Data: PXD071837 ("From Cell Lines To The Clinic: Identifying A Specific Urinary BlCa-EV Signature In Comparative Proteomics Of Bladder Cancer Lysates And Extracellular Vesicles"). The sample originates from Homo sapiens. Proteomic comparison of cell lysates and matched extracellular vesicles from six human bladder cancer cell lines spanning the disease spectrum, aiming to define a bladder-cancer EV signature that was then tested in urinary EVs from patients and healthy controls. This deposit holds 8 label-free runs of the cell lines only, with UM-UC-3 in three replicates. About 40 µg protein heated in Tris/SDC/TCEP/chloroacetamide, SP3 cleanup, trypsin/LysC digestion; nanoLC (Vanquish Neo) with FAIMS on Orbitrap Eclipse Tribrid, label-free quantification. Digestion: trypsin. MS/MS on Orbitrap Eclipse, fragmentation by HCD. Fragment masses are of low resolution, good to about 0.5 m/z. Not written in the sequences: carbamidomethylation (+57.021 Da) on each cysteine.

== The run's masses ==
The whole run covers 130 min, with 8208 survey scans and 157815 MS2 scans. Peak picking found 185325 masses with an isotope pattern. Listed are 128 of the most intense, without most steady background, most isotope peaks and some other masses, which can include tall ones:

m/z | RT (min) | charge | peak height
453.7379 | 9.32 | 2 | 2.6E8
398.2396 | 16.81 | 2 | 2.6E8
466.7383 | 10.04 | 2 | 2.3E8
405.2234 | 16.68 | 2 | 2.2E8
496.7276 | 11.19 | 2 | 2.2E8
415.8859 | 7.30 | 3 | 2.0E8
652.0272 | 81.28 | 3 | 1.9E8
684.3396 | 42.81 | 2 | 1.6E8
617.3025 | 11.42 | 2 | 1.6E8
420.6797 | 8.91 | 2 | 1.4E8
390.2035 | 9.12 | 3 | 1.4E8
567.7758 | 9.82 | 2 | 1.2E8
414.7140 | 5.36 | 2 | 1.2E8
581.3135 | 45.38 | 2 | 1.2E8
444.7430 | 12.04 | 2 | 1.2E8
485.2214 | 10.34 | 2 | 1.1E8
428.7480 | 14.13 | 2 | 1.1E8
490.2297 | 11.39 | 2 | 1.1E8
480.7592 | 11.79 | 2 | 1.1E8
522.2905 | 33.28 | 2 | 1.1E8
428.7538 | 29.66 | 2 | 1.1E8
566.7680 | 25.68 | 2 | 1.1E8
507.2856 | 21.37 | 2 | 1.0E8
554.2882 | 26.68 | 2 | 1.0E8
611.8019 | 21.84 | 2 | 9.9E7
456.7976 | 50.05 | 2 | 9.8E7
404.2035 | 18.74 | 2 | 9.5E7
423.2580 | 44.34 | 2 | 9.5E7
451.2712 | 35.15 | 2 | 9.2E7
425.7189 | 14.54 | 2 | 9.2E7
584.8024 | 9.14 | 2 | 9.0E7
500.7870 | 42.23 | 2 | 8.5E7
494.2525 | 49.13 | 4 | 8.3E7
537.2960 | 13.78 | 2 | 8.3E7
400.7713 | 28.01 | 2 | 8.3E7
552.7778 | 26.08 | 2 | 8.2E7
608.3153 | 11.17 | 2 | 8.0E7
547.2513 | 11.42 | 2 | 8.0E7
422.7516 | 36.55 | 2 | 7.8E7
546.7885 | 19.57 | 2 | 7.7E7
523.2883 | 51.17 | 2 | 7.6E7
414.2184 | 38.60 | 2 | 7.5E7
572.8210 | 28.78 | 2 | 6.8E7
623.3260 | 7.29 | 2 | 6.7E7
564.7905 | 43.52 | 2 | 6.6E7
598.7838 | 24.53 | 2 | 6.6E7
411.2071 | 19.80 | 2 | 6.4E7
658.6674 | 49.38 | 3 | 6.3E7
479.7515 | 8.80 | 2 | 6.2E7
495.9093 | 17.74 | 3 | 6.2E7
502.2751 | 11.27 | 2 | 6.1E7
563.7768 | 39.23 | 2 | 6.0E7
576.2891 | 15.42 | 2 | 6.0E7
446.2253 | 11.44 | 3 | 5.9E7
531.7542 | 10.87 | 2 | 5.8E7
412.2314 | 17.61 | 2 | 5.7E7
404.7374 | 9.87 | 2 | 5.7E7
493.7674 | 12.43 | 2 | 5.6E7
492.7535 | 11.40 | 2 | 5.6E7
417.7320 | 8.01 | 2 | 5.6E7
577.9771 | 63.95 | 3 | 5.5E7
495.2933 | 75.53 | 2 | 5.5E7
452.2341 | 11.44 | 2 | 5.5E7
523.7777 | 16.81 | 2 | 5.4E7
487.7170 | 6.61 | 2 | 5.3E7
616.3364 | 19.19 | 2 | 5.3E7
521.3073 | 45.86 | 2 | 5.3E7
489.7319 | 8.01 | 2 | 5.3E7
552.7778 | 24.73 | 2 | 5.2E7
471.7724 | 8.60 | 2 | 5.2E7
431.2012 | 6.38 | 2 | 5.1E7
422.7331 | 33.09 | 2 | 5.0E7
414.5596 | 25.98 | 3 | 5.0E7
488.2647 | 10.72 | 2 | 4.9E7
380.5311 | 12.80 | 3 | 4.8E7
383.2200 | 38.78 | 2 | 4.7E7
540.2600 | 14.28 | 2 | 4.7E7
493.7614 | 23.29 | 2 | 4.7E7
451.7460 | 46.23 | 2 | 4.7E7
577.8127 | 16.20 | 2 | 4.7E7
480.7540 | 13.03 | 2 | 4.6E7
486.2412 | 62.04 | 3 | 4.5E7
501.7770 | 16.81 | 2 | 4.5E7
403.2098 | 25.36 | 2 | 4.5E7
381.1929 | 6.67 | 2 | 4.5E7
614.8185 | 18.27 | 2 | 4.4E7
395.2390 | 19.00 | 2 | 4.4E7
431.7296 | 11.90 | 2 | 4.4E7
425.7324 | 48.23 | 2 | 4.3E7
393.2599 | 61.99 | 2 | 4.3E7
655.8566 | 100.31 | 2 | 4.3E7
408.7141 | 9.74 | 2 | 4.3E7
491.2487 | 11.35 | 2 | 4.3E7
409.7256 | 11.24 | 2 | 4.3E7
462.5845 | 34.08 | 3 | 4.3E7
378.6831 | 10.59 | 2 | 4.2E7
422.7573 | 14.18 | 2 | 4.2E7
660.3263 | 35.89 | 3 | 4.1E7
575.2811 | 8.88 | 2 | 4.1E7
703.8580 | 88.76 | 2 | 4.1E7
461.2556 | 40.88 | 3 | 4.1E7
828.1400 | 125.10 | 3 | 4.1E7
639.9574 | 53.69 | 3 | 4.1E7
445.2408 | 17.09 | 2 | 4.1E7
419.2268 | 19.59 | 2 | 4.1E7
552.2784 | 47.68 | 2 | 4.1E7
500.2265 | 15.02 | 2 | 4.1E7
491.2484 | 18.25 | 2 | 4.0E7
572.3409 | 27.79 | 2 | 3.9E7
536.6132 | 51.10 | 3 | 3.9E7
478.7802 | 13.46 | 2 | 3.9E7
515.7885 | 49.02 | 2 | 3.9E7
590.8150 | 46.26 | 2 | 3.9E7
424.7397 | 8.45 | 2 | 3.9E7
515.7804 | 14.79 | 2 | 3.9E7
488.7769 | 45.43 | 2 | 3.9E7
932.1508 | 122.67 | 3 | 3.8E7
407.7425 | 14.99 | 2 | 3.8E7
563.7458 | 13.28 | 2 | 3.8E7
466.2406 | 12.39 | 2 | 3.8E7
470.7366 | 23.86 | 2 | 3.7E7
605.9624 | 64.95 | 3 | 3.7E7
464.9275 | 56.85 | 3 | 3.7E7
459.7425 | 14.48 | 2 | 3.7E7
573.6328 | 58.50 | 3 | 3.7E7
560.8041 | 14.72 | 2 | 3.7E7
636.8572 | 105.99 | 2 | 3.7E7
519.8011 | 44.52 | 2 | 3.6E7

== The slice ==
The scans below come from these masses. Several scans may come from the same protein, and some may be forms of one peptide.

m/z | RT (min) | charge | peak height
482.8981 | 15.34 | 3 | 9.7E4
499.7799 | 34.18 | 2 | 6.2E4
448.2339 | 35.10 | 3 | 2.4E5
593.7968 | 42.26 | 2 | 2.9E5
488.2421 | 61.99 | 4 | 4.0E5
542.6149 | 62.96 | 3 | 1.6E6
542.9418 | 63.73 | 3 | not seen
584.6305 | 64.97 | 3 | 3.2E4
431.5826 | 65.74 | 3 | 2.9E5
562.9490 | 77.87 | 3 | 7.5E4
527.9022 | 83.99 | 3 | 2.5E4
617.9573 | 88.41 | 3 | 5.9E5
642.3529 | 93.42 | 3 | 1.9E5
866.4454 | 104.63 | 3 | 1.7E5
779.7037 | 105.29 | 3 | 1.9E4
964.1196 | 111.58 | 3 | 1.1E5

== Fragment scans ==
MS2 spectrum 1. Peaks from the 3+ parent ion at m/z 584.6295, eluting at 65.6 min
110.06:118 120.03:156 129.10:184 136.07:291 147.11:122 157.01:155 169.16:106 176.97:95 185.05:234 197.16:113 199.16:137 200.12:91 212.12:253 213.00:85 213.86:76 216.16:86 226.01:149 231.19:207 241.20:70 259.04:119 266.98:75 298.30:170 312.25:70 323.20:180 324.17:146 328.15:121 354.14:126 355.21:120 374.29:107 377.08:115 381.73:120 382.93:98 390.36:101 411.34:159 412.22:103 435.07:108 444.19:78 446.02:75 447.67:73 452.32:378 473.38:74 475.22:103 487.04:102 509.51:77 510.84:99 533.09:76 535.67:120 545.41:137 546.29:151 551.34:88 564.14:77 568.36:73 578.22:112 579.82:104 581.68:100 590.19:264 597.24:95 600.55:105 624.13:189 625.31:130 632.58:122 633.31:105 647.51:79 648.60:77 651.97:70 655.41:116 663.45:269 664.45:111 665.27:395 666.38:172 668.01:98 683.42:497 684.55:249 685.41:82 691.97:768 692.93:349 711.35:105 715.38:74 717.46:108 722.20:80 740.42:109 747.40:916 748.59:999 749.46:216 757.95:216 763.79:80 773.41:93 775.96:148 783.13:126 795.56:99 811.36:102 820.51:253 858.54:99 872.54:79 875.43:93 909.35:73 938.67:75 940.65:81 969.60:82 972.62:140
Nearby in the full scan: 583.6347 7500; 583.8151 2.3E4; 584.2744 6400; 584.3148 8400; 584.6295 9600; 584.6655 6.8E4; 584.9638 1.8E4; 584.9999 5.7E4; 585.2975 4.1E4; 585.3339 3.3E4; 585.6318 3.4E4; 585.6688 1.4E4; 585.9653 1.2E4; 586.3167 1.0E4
ID: unknown

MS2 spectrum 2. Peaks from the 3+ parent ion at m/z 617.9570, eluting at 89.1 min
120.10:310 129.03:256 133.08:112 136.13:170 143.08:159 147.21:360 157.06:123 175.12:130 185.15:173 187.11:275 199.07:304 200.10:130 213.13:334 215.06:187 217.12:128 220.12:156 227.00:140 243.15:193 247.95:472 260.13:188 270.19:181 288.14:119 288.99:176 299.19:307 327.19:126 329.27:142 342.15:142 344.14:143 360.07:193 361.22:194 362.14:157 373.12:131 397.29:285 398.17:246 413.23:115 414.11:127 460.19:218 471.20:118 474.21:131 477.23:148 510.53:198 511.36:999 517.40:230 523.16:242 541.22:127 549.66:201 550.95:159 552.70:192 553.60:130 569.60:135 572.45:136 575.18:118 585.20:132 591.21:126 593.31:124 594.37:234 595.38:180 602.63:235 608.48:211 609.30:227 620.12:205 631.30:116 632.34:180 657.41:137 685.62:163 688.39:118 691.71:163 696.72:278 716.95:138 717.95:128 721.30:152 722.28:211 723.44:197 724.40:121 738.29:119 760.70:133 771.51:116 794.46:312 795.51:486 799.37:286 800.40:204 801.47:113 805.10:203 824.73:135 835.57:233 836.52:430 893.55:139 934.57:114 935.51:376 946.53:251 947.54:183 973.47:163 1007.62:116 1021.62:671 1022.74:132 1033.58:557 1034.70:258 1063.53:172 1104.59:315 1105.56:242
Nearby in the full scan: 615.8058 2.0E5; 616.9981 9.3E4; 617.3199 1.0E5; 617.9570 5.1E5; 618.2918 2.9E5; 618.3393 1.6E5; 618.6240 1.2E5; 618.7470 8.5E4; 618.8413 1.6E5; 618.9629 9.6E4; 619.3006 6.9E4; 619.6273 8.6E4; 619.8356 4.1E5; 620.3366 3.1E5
ID: SCLVCQASFCELHLK
Chance of being right: 99%
From: Tripartite motif-containing protein 29 (TRIM29, Q14134)
Explained peaks:
* 120.10 = imm. F
* 147.21 = y1
* 199.07 = y3^2
* 220.12 = a2
* 361.22 = b3
* 397.29 = y3
* 460.19 = b4
* 517.40 = y8^2
* 799.37 = y6
* 946.53 = y7
* 947.54 = y7 M+1
* 1033.58 = y8
* 1034.70 = y8 M+1
* 1104.59 = y9
* 1105.56 = y9 M+1

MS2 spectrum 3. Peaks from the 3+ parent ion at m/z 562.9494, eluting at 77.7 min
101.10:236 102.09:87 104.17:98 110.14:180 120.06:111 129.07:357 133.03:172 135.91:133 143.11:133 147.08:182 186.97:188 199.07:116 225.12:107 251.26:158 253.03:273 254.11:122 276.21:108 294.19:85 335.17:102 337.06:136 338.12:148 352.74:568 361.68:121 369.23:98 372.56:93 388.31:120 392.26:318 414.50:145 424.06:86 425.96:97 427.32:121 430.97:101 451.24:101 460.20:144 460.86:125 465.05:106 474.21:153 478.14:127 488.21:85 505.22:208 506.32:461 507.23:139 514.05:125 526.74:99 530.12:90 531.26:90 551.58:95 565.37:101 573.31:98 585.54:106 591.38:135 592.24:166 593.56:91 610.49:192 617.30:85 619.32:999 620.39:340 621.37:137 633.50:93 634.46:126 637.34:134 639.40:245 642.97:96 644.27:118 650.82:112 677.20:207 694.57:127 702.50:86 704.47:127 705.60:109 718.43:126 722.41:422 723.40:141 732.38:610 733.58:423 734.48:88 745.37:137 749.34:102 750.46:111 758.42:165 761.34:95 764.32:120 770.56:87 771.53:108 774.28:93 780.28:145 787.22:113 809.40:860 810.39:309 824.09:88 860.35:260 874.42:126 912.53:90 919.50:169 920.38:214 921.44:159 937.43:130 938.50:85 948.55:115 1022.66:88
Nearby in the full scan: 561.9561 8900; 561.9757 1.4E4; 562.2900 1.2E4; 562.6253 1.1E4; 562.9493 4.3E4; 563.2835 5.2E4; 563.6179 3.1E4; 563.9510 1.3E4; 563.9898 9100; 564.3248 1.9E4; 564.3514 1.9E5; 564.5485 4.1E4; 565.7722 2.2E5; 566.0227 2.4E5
ID: EGISHLIQSCGLGGMK
Chance of being right: 99%
From: Solute carrier family 12 member 6 (SLC12A6, Q9UHW9)
Explained peaks:
* 104.17 = imm. M
* 110.14 = imm. H
* 129.07 = y1-H2O
* 147.08 = y1
* 186.97 = b2
* 335.17 = y3
* 369.23 = b4-H2O
* 392.26 = y4
* 505.22 = y5
* 506.32 = b5-H2O
* 507.23 = b5-H2O M+1
* 619.32 = b6-H2O
* 620.39 = b6-H2O M+1
* 637.34 = b6
* 650.82 = y12^2
* 694.57 = y13^2
* 722.41 = y7
* 723.40 = y7 M+1
* 732.38 = b7-H2O
* 750.46 = b7
* 809.40 = y8
* 810.39 = y8 M+1
* 937.43 = y9
* 938.50 = y9 M+1

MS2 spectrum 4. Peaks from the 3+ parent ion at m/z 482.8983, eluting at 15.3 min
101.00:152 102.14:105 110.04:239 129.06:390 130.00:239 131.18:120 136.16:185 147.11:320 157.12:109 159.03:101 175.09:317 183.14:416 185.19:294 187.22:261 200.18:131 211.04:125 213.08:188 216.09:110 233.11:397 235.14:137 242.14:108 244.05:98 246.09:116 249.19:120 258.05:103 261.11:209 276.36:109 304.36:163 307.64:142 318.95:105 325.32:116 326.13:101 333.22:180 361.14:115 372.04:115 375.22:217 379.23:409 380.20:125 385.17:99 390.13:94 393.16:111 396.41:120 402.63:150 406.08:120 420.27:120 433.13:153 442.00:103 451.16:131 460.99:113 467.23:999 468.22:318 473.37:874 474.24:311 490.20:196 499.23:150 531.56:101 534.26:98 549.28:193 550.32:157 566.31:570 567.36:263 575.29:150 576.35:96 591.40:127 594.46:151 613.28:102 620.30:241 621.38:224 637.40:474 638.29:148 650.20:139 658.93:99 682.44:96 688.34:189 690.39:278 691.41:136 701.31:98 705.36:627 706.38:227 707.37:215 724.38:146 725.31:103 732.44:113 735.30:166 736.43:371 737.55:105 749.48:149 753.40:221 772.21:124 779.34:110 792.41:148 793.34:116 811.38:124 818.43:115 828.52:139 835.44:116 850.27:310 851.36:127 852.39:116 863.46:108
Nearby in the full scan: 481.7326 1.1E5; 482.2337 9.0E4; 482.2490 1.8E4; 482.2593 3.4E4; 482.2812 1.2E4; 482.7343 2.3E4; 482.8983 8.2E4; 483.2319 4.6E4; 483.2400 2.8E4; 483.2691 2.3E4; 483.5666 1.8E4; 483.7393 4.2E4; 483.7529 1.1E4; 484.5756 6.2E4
ID: LQHPCSSAVYER
Chance of being right: 99%
From: Transmembrane gamma-carboxyglutamic acid protein 4 (PRRG4, Q9BZD6)
Explained peaks:
* 110.04 = imm. H
* 136.16 = imm. Y
* 157.12 = y1-H2O
* 175.09 = y1
* 242.14 = b2
* 379.23 = b3
* 380.20 = b3 M+1
* 467.23 = y3
* 468.22 = y3 M+1
* 549.28 = y4-NH3
* 566.31 = y4
* 567.36 = y4 M+1
* 620.30 = y5-NH3
* 637.40 = y5
* 638.29 = y5 M+1
* 705.36 = b6-H2O
* 706.38 = b6-H2O M+1
* 724.38 = y6
* 811.38 = y7

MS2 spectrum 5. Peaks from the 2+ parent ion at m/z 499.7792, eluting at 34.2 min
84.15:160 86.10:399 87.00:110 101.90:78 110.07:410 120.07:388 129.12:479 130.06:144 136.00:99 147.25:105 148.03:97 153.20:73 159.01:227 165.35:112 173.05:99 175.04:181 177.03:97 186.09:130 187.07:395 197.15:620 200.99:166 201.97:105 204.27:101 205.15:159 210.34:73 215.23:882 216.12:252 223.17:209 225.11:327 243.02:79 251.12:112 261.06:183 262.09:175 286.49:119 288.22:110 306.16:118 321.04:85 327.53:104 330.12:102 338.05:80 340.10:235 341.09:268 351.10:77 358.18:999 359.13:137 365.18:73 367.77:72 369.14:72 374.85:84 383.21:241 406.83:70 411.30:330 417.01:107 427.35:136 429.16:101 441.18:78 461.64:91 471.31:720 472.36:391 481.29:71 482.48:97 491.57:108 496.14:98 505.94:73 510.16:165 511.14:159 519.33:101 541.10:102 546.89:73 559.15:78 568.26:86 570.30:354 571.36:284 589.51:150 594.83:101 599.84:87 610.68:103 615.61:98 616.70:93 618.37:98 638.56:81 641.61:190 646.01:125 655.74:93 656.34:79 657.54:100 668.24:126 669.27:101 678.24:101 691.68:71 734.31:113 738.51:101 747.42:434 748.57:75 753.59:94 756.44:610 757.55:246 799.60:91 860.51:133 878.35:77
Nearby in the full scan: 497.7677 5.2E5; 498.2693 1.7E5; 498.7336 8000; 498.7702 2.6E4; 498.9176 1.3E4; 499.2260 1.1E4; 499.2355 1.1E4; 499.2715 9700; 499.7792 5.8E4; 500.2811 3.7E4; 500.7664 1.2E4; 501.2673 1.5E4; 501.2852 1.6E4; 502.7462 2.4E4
ID: EIDAVLPNK
Chance of being right: 99%
From: Cytochrome P450 3A4 (CYP3A4, P08684) (or a close relative)
Explained peaks:
* 86.10 = imm. L/I
* 101.90 = a1
* 129.12 = y1-H2O
* 147.25 = y1
* 215.23 = a2
* 225.11 = b2-H2O
* 261.06 = y2
* 330.12 = a3
* 340.10 = b3-H2O or y3-H2O
* 358.18 = y3 or b3
* 411.30 = b4-H2O
* 429.16 = b4
* 471.31 = y4
* 570.30 = y5
* 641.61 = y6 or b6
* 738.51 = b7
* 756.44 = y7
* 757.55 = y7 M+1

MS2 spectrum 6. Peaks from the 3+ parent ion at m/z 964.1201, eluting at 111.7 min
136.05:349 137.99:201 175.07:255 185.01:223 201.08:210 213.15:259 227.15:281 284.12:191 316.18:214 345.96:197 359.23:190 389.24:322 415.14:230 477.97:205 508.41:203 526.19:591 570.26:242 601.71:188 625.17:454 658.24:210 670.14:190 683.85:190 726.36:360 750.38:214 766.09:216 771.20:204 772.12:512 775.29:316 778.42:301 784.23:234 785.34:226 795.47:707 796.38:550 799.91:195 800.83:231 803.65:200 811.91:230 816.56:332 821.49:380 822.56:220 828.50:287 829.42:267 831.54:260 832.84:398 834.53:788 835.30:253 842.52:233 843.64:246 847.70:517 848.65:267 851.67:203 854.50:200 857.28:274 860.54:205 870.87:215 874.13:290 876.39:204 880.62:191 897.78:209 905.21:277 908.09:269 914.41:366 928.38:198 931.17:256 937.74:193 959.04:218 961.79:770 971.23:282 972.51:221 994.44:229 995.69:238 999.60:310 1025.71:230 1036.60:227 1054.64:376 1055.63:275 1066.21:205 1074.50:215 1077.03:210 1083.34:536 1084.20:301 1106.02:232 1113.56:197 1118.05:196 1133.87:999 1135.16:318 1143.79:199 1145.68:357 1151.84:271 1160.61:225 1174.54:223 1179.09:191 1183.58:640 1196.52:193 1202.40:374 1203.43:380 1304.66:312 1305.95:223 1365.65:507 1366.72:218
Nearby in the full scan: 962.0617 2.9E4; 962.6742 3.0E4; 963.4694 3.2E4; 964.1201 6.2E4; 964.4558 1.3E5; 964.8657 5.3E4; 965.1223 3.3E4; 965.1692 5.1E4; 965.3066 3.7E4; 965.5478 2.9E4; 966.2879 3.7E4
ID: DPANQVTGWLDGSAIYGSSHSWSDALR
Chance of being right: 99%
From: Dual oxidase 1 (DUOX1, Q9NRD9)
Explained peaks:
* 136.05 = imm. Y
* 175.07 = y1
* 185.01 = a2
* 213.15 = b2
* 284.12 = b3
* 359.23 = y3
* 526.19 = b5
* 625.17 = b6
* 726.36 = b7
* 775.29 = y14^2
* 834.53 = y7
* 847.70 = y16^2
* 905.21 = y17^2
* 908.09 = b18-H2O^2
* 961.79 = y18^2
* 1054.64 = y19^2
* 1083.34 = y20^2
* 1133.87 = y21^2
* 1145.68 = y10
* 1202.40 = y11
* 1365.65 = y12
* 1366.72 = y12 M+1

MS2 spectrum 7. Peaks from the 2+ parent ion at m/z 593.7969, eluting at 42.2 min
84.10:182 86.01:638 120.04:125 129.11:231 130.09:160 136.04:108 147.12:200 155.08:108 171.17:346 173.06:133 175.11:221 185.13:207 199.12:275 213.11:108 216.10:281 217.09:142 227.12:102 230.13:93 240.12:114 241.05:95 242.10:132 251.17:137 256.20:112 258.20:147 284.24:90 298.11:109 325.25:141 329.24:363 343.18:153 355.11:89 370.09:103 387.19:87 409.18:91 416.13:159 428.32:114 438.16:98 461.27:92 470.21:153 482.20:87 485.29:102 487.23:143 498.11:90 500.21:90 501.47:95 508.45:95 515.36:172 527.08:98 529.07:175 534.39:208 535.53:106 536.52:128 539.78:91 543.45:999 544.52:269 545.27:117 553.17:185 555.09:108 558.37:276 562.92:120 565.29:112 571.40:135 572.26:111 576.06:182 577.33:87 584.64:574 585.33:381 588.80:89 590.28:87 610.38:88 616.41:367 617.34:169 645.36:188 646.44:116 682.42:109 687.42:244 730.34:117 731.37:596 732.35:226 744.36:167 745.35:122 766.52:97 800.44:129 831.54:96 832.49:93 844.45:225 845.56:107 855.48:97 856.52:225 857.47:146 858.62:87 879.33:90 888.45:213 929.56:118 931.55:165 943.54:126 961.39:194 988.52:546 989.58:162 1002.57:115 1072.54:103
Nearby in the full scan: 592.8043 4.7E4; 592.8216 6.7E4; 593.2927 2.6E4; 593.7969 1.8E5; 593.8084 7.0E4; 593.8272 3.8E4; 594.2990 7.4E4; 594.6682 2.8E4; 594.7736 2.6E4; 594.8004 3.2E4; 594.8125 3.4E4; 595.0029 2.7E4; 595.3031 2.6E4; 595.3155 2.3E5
ID: TPGSIDTWPGR
Chance of being right: 99%
From: Isoform 3 of Uroplakin-3b (UPK3B, Q9BT76-3)
Explained peaks:
* 86.01 = imm. L/I
* 171.17 = a2
* 175.11 = y1
* 199.12 = b2
* 256.20 = b3
* 325.25 = b4-H2O
* 329.24 = y3
* 343.18 = b4
* 515.36 = y4
* 543.45 = y10^2
* 584.64 = parent-H2O^2
* 616.41 = y5
* 617.34 = y5 M+1
* 731.37 = y6
* 732.35 = y6 M+1
* 844.45 = y7
* 845.56 = y7 M+1
* 931.55 = y8
* 988.52 = y9
* 989.58 = y9 M+1

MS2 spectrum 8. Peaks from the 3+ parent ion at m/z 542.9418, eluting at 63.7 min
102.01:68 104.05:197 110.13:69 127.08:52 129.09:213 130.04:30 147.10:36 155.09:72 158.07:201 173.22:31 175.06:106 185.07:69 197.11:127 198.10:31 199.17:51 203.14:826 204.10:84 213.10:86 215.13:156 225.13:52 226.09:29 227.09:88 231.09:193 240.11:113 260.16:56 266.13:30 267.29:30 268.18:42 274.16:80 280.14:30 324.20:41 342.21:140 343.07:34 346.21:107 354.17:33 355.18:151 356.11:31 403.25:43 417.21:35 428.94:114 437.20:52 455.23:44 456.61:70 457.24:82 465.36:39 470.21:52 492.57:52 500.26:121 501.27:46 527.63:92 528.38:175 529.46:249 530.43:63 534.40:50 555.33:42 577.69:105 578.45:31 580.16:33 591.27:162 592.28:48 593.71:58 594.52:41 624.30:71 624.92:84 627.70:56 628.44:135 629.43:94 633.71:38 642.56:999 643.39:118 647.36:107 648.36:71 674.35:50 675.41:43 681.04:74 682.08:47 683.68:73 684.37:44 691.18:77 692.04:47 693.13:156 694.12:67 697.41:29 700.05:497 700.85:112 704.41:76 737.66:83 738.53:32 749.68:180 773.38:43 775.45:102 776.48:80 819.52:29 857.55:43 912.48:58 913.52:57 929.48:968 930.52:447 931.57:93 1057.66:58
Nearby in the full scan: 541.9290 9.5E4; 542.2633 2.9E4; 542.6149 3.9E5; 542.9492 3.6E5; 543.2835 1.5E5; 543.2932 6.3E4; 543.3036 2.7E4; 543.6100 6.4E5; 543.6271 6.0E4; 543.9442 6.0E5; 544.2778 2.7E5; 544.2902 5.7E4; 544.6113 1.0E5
ID: ELETVAAHQ[Deamidated]FPEVR
Chance of being right: 95%
From: BOS complex subunit NCLN (NCLN, Q969V3)
Explained peaks:
* 110.13 = imm. H
* 158.07 = y1-NH3
* 175.06 = y1
* 215.13 = a2
* 225.13 = b2-H2O
* 274.16 = y2
* 354.17 = b3-H2O
* 403.25 = y3
* 455.23 = b4-H2O
* 457.24 = y7^2
* 500.26 = y4
* 501.27 = y4 M+1
* 528.38 = y9^2
* 577.69 = y10^2
* 628.44 = y11^2
* 647.36 = y5
* 693.13 = y12^2
* 749.68 = y13^2

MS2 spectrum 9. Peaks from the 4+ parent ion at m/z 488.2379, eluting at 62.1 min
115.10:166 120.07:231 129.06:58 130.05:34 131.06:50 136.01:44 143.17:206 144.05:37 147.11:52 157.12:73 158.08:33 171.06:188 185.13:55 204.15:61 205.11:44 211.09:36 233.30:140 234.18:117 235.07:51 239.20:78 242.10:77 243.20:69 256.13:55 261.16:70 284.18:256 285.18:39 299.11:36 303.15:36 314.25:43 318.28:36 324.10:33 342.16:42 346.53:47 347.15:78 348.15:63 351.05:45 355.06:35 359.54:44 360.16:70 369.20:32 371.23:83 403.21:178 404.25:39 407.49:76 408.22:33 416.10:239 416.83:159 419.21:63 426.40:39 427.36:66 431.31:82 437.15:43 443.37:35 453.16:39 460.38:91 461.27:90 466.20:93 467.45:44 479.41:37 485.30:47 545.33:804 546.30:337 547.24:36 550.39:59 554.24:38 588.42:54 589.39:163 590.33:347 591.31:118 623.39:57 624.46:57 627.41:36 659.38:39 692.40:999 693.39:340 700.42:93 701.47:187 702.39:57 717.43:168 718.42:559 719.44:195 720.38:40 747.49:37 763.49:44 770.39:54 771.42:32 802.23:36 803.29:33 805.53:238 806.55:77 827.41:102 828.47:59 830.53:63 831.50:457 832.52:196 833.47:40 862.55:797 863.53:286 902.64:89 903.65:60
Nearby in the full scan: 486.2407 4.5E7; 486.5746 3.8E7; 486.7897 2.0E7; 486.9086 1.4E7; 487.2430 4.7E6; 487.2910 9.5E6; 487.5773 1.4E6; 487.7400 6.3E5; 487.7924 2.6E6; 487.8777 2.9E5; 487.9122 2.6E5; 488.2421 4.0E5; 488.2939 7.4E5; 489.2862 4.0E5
ID: PSAGSGGGGFGGSAAVAAATASGGK
Chance of being right: 90%
From: Polycomb protein SUZ12 (SUZ12, Q15022)
Explained peaks:
* 120.07 = imm. F
* 147.11 = y1
* 185.13 = b2
* 204.15 = y2
* 256.13 = b3
* 261.16 = y3
* 416.83 = y10^2 or b11^2
* 419.21 = y5
* 902.64 = b24^2

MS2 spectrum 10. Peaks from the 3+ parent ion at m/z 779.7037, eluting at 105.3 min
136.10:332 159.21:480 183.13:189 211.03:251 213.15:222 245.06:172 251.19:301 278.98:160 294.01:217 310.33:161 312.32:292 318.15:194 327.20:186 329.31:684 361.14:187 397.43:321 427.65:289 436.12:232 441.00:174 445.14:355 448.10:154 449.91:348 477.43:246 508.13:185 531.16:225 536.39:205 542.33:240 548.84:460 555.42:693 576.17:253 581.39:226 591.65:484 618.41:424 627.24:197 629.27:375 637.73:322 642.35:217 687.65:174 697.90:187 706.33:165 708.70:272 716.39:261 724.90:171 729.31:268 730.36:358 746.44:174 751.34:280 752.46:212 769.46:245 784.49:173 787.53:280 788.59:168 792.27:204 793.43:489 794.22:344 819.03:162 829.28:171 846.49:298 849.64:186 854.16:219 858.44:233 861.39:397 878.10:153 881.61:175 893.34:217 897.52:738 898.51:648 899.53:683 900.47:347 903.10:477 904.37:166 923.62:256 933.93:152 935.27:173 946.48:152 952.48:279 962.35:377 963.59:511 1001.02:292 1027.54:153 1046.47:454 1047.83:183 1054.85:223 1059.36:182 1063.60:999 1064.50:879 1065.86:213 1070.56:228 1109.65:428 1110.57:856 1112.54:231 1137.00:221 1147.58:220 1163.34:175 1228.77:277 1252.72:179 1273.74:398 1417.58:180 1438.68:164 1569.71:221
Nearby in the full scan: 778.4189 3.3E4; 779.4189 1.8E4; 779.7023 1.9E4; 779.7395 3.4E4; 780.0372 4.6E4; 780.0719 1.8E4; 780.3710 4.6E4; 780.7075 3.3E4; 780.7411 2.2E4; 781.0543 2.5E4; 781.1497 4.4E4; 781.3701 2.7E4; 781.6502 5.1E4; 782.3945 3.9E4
ID: DSQNPLLMWAAPDPATGQN[Deamidated]GPR
Chance of being right: 95%
From: Dual oxidase 1 (DUOX1, Q9NRD9) (or a close relative)
Explained peaks:
* 159.21 = imm. W
* 329.31 = y3
* 445.14 = b4
* 449.91 = y9^2
* 542.33 = b5
* 591.65 = y12^2
* 627.24 = y13^2 or a6
* 629.27 = y6
* 730.36 = y7
* 751.34 = b7-NH3
* 784.49 = y8-NH3
* 899.53 = b8
* 900.47 = b8 M+1
* 1110.57 = y11
* 1252.72 = y13
* 1438.68 = y14
* 1569.71 = y15

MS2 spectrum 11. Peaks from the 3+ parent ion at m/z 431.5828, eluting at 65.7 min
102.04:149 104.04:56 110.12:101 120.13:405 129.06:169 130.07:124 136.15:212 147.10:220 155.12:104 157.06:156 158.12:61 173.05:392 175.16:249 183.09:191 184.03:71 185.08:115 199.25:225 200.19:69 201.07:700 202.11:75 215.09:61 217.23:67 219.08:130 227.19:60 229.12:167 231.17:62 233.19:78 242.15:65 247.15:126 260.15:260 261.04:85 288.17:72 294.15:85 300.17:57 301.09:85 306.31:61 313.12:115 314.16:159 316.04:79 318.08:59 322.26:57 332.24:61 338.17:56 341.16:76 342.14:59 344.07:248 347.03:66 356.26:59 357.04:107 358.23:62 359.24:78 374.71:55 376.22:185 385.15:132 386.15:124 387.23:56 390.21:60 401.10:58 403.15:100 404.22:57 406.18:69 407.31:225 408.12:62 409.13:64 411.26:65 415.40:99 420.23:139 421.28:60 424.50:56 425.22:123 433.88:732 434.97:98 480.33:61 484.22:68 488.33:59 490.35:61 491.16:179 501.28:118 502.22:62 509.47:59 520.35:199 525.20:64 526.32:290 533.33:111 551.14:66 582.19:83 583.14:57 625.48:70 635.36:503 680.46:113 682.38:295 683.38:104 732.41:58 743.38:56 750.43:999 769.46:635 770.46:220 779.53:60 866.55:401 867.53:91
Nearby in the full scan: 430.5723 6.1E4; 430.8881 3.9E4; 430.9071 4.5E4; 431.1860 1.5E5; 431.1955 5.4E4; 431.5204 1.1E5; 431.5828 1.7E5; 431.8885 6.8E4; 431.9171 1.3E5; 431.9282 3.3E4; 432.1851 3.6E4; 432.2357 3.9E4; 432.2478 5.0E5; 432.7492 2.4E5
ID: AELLPSGVTHLR
Chance of being right: 99%
From: Dual oxidase 1 (DUOX1, Q9NRD9)
Explained peaks:
* 110.12 = imm. H
* 173.05 = a2
* 175.16 = y1
* 183.09 = b2-H2O
* 201.07 = b2
* 288.17 = y2
* 314.16 = b3
* 385.15 = y7^2
* 407.31 = y3-H2O
* 408.12 = y3-H2O M+1
* 425.22 = y3
* 433.88 = y8^2
* 490.35 = y9^2
* 526.32 = y4
* 625.48 = y5
* 682.38 = y6
* 683.38 = y6 M+1
* 769.46 = y7
* 770.46 = y7 M+1
* 866.55 = y8
* 867.53 = y8 M+1

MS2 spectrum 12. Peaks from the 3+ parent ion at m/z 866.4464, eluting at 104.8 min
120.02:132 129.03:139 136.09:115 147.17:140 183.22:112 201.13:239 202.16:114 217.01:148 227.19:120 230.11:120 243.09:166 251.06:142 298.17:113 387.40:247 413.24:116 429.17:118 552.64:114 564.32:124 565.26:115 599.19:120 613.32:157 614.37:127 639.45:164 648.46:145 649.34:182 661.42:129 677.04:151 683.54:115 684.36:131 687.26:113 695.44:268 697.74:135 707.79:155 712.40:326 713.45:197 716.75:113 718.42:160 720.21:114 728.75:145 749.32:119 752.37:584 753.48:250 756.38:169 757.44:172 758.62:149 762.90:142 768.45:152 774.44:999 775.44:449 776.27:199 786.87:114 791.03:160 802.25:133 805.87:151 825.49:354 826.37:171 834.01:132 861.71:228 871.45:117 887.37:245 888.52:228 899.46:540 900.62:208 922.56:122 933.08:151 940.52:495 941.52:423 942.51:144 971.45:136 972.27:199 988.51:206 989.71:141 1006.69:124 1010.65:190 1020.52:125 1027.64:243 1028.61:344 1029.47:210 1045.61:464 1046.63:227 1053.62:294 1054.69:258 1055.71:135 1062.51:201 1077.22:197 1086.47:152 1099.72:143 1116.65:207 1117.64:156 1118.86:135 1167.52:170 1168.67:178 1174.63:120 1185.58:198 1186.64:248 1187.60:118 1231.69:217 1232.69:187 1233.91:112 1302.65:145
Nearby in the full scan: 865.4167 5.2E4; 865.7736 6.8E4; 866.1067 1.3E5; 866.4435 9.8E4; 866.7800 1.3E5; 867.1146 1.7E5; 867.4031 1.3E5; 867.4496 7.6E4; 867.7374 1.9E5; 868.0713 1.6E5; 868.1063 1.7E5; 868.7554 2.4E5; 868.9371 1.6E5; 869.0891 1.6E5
ID: HLFSQVLDINQADAGTLPLDSSQK
Chance of being right: 99%
From: Dual oxidase 1 (DUOX1, Q9NRD9)
Explained peaks:
* 120.02 = imm. F
* 147.17 = y1
* 413.24 = b7^2
* 564.32 = y5
* 613.32 = b5
* 648.46 = b11^2
* 712.40 = b6
* 713.45 = b6 M+1
* 756.38 = y7-H2O
* 757.44 = y7-NH3
* 774.44 = y7
* 775.44 = y7 M+1
* 825.49 = b7
* 826.37 = b7 M+1
* 887.37 = y8 or y17^2
* 940.52 = b8
* 988.51 = y9
* 1045.61 = y10
* 1046.63 = y10 M+1
* 1053.62 = b9
* 1116.65 = y11
* 1117.64 = y11 M+1
* 1231.69 = y12
* 1232.69 = y12 M+1
* 1302.65 = y13

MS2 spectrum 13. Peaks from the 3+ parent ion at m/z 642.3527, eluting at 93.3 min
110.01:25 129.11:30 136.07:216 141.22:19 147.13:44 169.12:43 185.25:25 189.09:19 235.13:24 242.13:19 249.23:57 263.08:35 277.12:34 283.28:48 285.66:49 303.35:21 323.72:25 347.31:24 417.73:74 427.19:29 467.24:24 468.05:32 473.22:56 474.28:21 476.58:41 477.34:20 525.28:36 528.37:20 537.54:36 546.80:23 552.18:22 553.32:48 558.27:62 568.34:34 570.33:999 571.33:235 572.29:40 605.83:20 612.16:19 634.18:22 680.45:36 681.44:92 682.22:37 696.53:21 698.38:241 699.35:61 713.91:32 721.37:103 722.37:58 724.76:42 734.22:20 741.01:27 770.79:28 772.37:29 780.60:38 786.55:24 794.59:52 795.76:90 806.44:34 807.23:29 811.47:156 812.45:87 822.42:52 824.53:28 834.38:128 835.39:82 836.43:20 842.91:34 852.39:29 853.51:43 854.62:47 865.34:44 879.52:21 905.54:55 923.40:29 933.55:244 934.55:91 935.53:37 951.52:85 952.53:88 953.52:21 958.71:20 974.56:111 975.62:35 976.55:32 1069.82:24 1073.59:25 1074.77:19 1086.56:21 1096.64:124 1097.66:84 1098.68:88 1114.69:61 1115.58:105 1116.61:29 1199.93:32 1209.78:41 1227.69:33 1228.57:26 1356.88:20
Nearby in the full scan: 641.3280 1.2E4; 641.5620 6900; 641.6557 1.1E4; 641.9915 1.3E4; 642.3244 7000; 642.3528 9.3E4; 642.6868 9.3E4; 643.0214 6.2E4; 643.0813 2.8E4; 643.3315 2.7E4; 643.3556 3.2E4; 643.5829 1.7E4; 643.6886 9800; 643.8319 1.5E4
ID: EPCRPVLVYLQPGQIR
Chance of being right: 90%
From: Dual oxidase 1 (DUOX1, Q9NRD9)
Explained peaks:
* 136.07 = imm. Y
* 473.22 = y4
* 474.28 = y4 M+1
* 525.28 = b4-H2O
* 553.32 = y5-NH3
* 570.33 = y5
* 571.33 = y5 M+1
* 681.44 = y6-NH3
* 698.38 = y6
* 699.35 = y6 M+1
* 721.37 = b6-H2O
* 811.47 = y7
* 812.45 = y7 M+1
* 834.38 = b7-H2O
* 852.39 = b7
* 933.55 = b8-H2O
* 934.55 = b8-H2O M+1
* 951.52 = b8
* 974.56 = y8
* 975.62 = y8 M+1
* 1073.59 = y9
* 1074.77 = y9 M+1
* 1096.64 = b9-H2O
* 1097.66 = b9-H2O M+1
* 1114.69 = b9
* 1227.69 = b10
* 1228.57 = b10 M+1

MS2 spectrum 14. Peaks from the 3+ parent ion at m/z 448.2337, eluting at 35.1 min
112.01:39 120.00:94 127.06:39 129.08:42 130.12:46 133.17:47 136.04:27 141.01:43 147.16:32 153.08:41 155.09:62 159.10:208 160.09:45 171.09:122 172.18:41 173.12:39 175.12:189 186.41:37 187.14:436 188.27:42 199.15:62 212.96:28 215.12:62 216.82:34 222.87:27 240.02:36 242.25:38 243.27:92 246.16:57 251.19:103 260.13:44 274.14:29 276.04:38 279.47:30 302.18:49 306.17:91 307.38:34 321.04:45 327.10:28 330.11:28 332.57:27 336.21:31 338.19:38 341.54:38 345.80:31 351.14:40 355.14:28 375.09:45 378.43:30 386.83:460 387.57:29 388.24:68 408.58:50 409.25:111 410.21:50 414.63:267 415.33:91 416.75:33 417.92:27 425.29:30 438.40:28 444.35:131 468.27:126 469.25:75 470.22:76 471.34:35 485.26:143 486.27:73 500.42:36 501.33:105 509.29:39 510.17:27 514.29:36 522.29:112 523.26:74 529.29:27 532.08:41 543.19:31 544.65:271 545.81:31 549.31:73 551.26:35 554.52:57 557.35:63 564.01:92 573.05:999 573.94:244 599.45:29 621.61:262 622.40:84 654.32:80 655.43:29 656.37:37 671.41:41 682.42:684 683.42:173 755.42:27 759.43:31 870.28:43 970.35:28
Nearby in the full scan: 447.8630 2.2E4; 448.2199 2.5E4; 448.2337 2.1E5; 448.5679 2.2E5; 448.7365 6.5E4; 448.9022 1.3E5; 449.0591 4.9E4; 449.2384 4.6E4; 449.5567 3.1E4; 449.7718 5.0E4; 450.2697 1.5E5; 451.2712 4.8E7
Compared with scan 7, this peptide measures about 156.10 Da heavier. The peaks in common include that scan's b2 and y1. Moved by the same mass, divided by the ion's charge: scan 7's y3 to 485.26 (y4 here), y4 to 671.41 (y5 here), y10^2 to 621.61 (y11^2 here).
ID: TPGSIDTWPGRR
Chance of being right: 99%
From: Isoform 3 of Uroplakin-3b (UPK3B, Q9BT76-3)
Explained peaks:
* 159.10 = imm. W
* 171.09 = a2
* 175.12 = y1
* 199.15 = b2
* 243.27 = y4^2
* 386.83 = y6^2
* 388.24 = y3
* 414.63 = y11^3
* 444.35 = y7^2
* 468.27 = y4-NH3
* 485.26 = y4
* 544.65 = y9^2
* 564.01 = y10-H2O^2
* 573.05 = y10^2
* 621.61 = y11^2
* 654.32 = y5-NH3 or b7-H2O
* 671.41 = y5

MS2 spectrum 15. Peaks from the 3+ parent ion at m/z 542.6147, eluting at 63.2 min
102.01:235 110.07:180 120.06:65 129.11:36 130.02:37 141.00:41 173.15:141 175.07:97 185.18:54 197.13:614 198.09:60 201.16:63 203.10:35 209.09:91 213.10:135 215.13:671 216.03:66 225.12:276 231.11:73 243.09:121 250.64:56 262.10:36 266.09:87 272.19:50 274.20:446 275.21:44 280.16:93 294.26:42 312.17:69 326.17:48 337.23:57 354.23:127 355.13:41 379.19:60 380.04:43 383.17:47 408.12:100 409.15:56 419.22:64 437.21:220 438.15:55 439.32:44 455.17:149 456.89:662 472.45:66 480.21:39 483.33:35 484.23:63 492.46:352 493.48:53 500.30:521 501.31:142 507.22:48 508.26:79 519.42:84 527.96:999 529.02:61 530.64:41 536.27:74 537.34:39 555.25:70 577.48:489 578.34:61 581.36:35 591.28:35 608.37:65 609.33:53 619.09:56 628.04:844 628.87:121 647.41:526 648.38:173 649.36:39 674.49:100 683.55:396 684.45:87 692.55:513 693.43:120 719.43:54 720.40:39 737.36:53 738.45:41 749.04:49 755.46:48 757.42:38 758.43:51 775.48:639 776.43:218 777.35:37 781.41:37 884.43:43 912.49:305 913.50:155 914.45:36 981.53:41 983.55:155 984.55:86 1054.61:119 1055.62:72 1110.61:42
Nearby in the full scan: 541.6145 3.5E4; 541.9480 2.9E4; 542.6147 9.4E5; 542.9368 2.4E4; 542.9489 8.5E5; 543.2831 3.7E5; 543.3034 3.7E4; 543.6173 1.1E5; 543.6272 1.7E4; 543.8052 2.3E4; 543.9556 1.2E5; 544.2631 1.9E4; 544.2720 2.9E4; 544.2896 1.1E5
Relative to scan 8, this peptide measures about 0.98 Da lighter. Shared peaks include that scan's y1, y2, y4, y5, y7^2, y9^2, y10^2 and y11^2.
ID: ELETVAAHQFPEVR
Chance of being right: 99%
From: BOS complex subunit NCLN (NCLN, Q969V3)
Explained peaks:
* 102.01 = a1
* 110.07 = imm. H
* 120.06 = imm. F
* 175.07 = y1
* 215.13 = a2
* 225.12 = b2-H2O
* 243.09 = b2
* 274.20 = y2
* 354.23 = b3-H2O
* 355.13 = b3-H2O M+1
* 455.17 = b4-H2O
* 456.89 = y7^2
* 492.46 = y8^2
* 500.30 = y4
* 501.31 = y4 M+1
* 527.96 = y9^2
* 577.48 = y10^2
* 628.04 = y11^2
* 647.41 = y5
* 648.38 = y5 M+1
* 683.55 = y12-H2O^2
* 692.55 = y12^2
* 749.04 = y13^2
* 757.42 = y6-H2O
* 758.43 = y6-NH3
* 775.48 = y6
* 776.43 = y6 M+1
* 912.49 = y7
* 913.50 = y7 M+1
* 983.55 = y8
* 984.55 = y8 M+1
* 1054.61 = y9
* 1055.62 = y9 M+1

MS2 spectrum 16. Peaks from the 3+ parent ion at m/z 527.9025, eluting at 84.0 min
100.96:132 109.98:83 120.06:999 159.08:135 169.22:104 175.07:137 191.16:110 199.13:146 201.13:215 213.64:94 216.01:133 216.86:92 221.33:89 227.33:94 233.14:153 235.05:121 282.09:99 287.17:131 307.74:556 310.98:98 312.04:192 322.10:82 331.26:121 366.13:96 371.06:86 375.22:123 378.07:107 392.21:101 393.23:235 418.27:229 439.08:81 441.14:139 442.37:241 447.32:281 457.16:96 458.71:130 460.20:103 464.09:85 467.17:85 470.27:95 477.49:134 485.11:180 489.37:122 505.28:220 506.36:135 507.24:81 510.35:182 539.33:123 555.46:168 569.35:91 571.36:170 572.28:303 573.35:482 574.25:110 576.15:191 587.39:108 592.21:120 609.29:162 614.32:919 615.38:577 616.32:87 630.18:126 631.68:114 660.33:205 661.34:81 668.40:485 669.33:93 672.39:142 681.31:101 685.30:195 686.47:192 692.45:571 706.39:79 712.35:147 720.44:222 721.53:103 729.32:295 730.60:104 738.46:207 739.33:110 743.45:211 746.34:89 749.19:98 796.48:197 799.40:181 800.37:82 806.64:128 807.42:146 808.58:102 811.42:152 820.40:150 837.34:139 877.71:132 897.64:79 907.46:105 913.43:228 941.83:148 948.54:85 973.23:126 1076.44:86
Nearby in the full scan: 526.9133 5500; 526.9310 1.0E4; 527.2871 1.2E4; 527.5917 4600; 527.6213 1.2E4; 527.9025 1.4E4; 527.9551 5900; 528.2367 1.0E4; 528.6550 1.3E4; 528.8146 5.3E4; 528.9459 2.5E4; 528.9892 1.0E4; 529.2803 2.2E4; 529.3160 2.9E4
ID: FDGWYNNLMEHR
Chance of being right: 99%
From: Dual oxidase 1 (DUOX1, Q9NRD9)
Explained peaks:
* 109.98 = imm. H
* 120.06 = imm. F
* 159.08 = imm. W
* 175.07 = y1
* 235.05 = a2
* 312.04 = y2
* 392.21 = b6^2
* 441.14 = y3
* 457.16 = y7^2
* 571.36 = b9^2
* 572.28 = y4
* 631.68 = y9^2
* 660.33 = y10^2
* 668.40 = y5-NH3
* 685.30 = y5
* 799.40 = y6
* 800.37 = y6 M+1
* 897.64 = b7
* 913.43 = y7
* 1076.44 = y8

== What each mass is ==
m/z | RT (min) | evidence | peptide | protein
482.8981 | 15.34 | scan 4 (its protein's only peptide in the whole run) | LQHPCSSAVYER | PRRG4 (rests on one peptide)
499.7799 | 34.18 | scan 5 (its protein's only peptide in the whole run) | EIDAVLPNK | CYP3A4 (or a close relative) (rests on one peptide)
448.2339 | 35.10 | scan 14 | TPGSIDTWPGRR | UPK3B
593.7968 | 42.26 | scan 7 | TPGSIDTWPGR | UPK3B
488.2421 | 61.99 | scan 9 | PSAGSGGGGFGGSAAVAAATASGGK | SUZ12
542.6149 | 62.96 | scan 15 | ELETVAAHQFPEVR | NCLN
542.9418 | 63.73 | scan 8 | ELETVAAHQ[Deamidated]FPEVR | NCLN
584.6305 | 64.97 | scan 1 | unknown | -
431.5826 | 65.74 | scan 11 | AELLPSGVTHLR | DUOX1
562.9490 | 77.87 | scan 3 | EGISHLIQSCGLGGMK | SLC12A6
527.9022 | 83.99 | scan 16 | FDGWYNNLMEHR | DUOX1
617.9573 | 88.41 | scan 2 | SCLVCQASFCELHLK | TRIM29
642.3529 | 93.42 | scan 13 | EPCRPVLVYLQPGQIR | DUOX1
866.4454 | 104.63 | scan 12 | HLFSQVLDINQADAGTLPLDSSQK | DUOX1
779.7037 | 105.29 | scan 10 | DSQNPLLMWAAPDPATGQN[Deamidated]GPR | DUOX1 (or a close relative)
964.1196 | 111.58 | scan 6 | DPANQVTGWLDGSAIYGSSHSWSDALR | DUOX1

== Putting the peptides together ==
- Scans 6, 10, 11, 12, 13 and 16: 6 peptides of Dual oxidase 1 (DUOX1, Q9NRD9). These scans cover residues 32-43, 164-190, 208-229, 654-669, 770-793 and 1280-1291 of its 1551 residues. 1 of the peptides could also come from a close relative.
- Scans 7 and 14: 2 peptides of Isoform 3 of Uroplakin-3b (UPK3B, Q9BT76-3). These scans cover residues 183-194 of its 276 residues.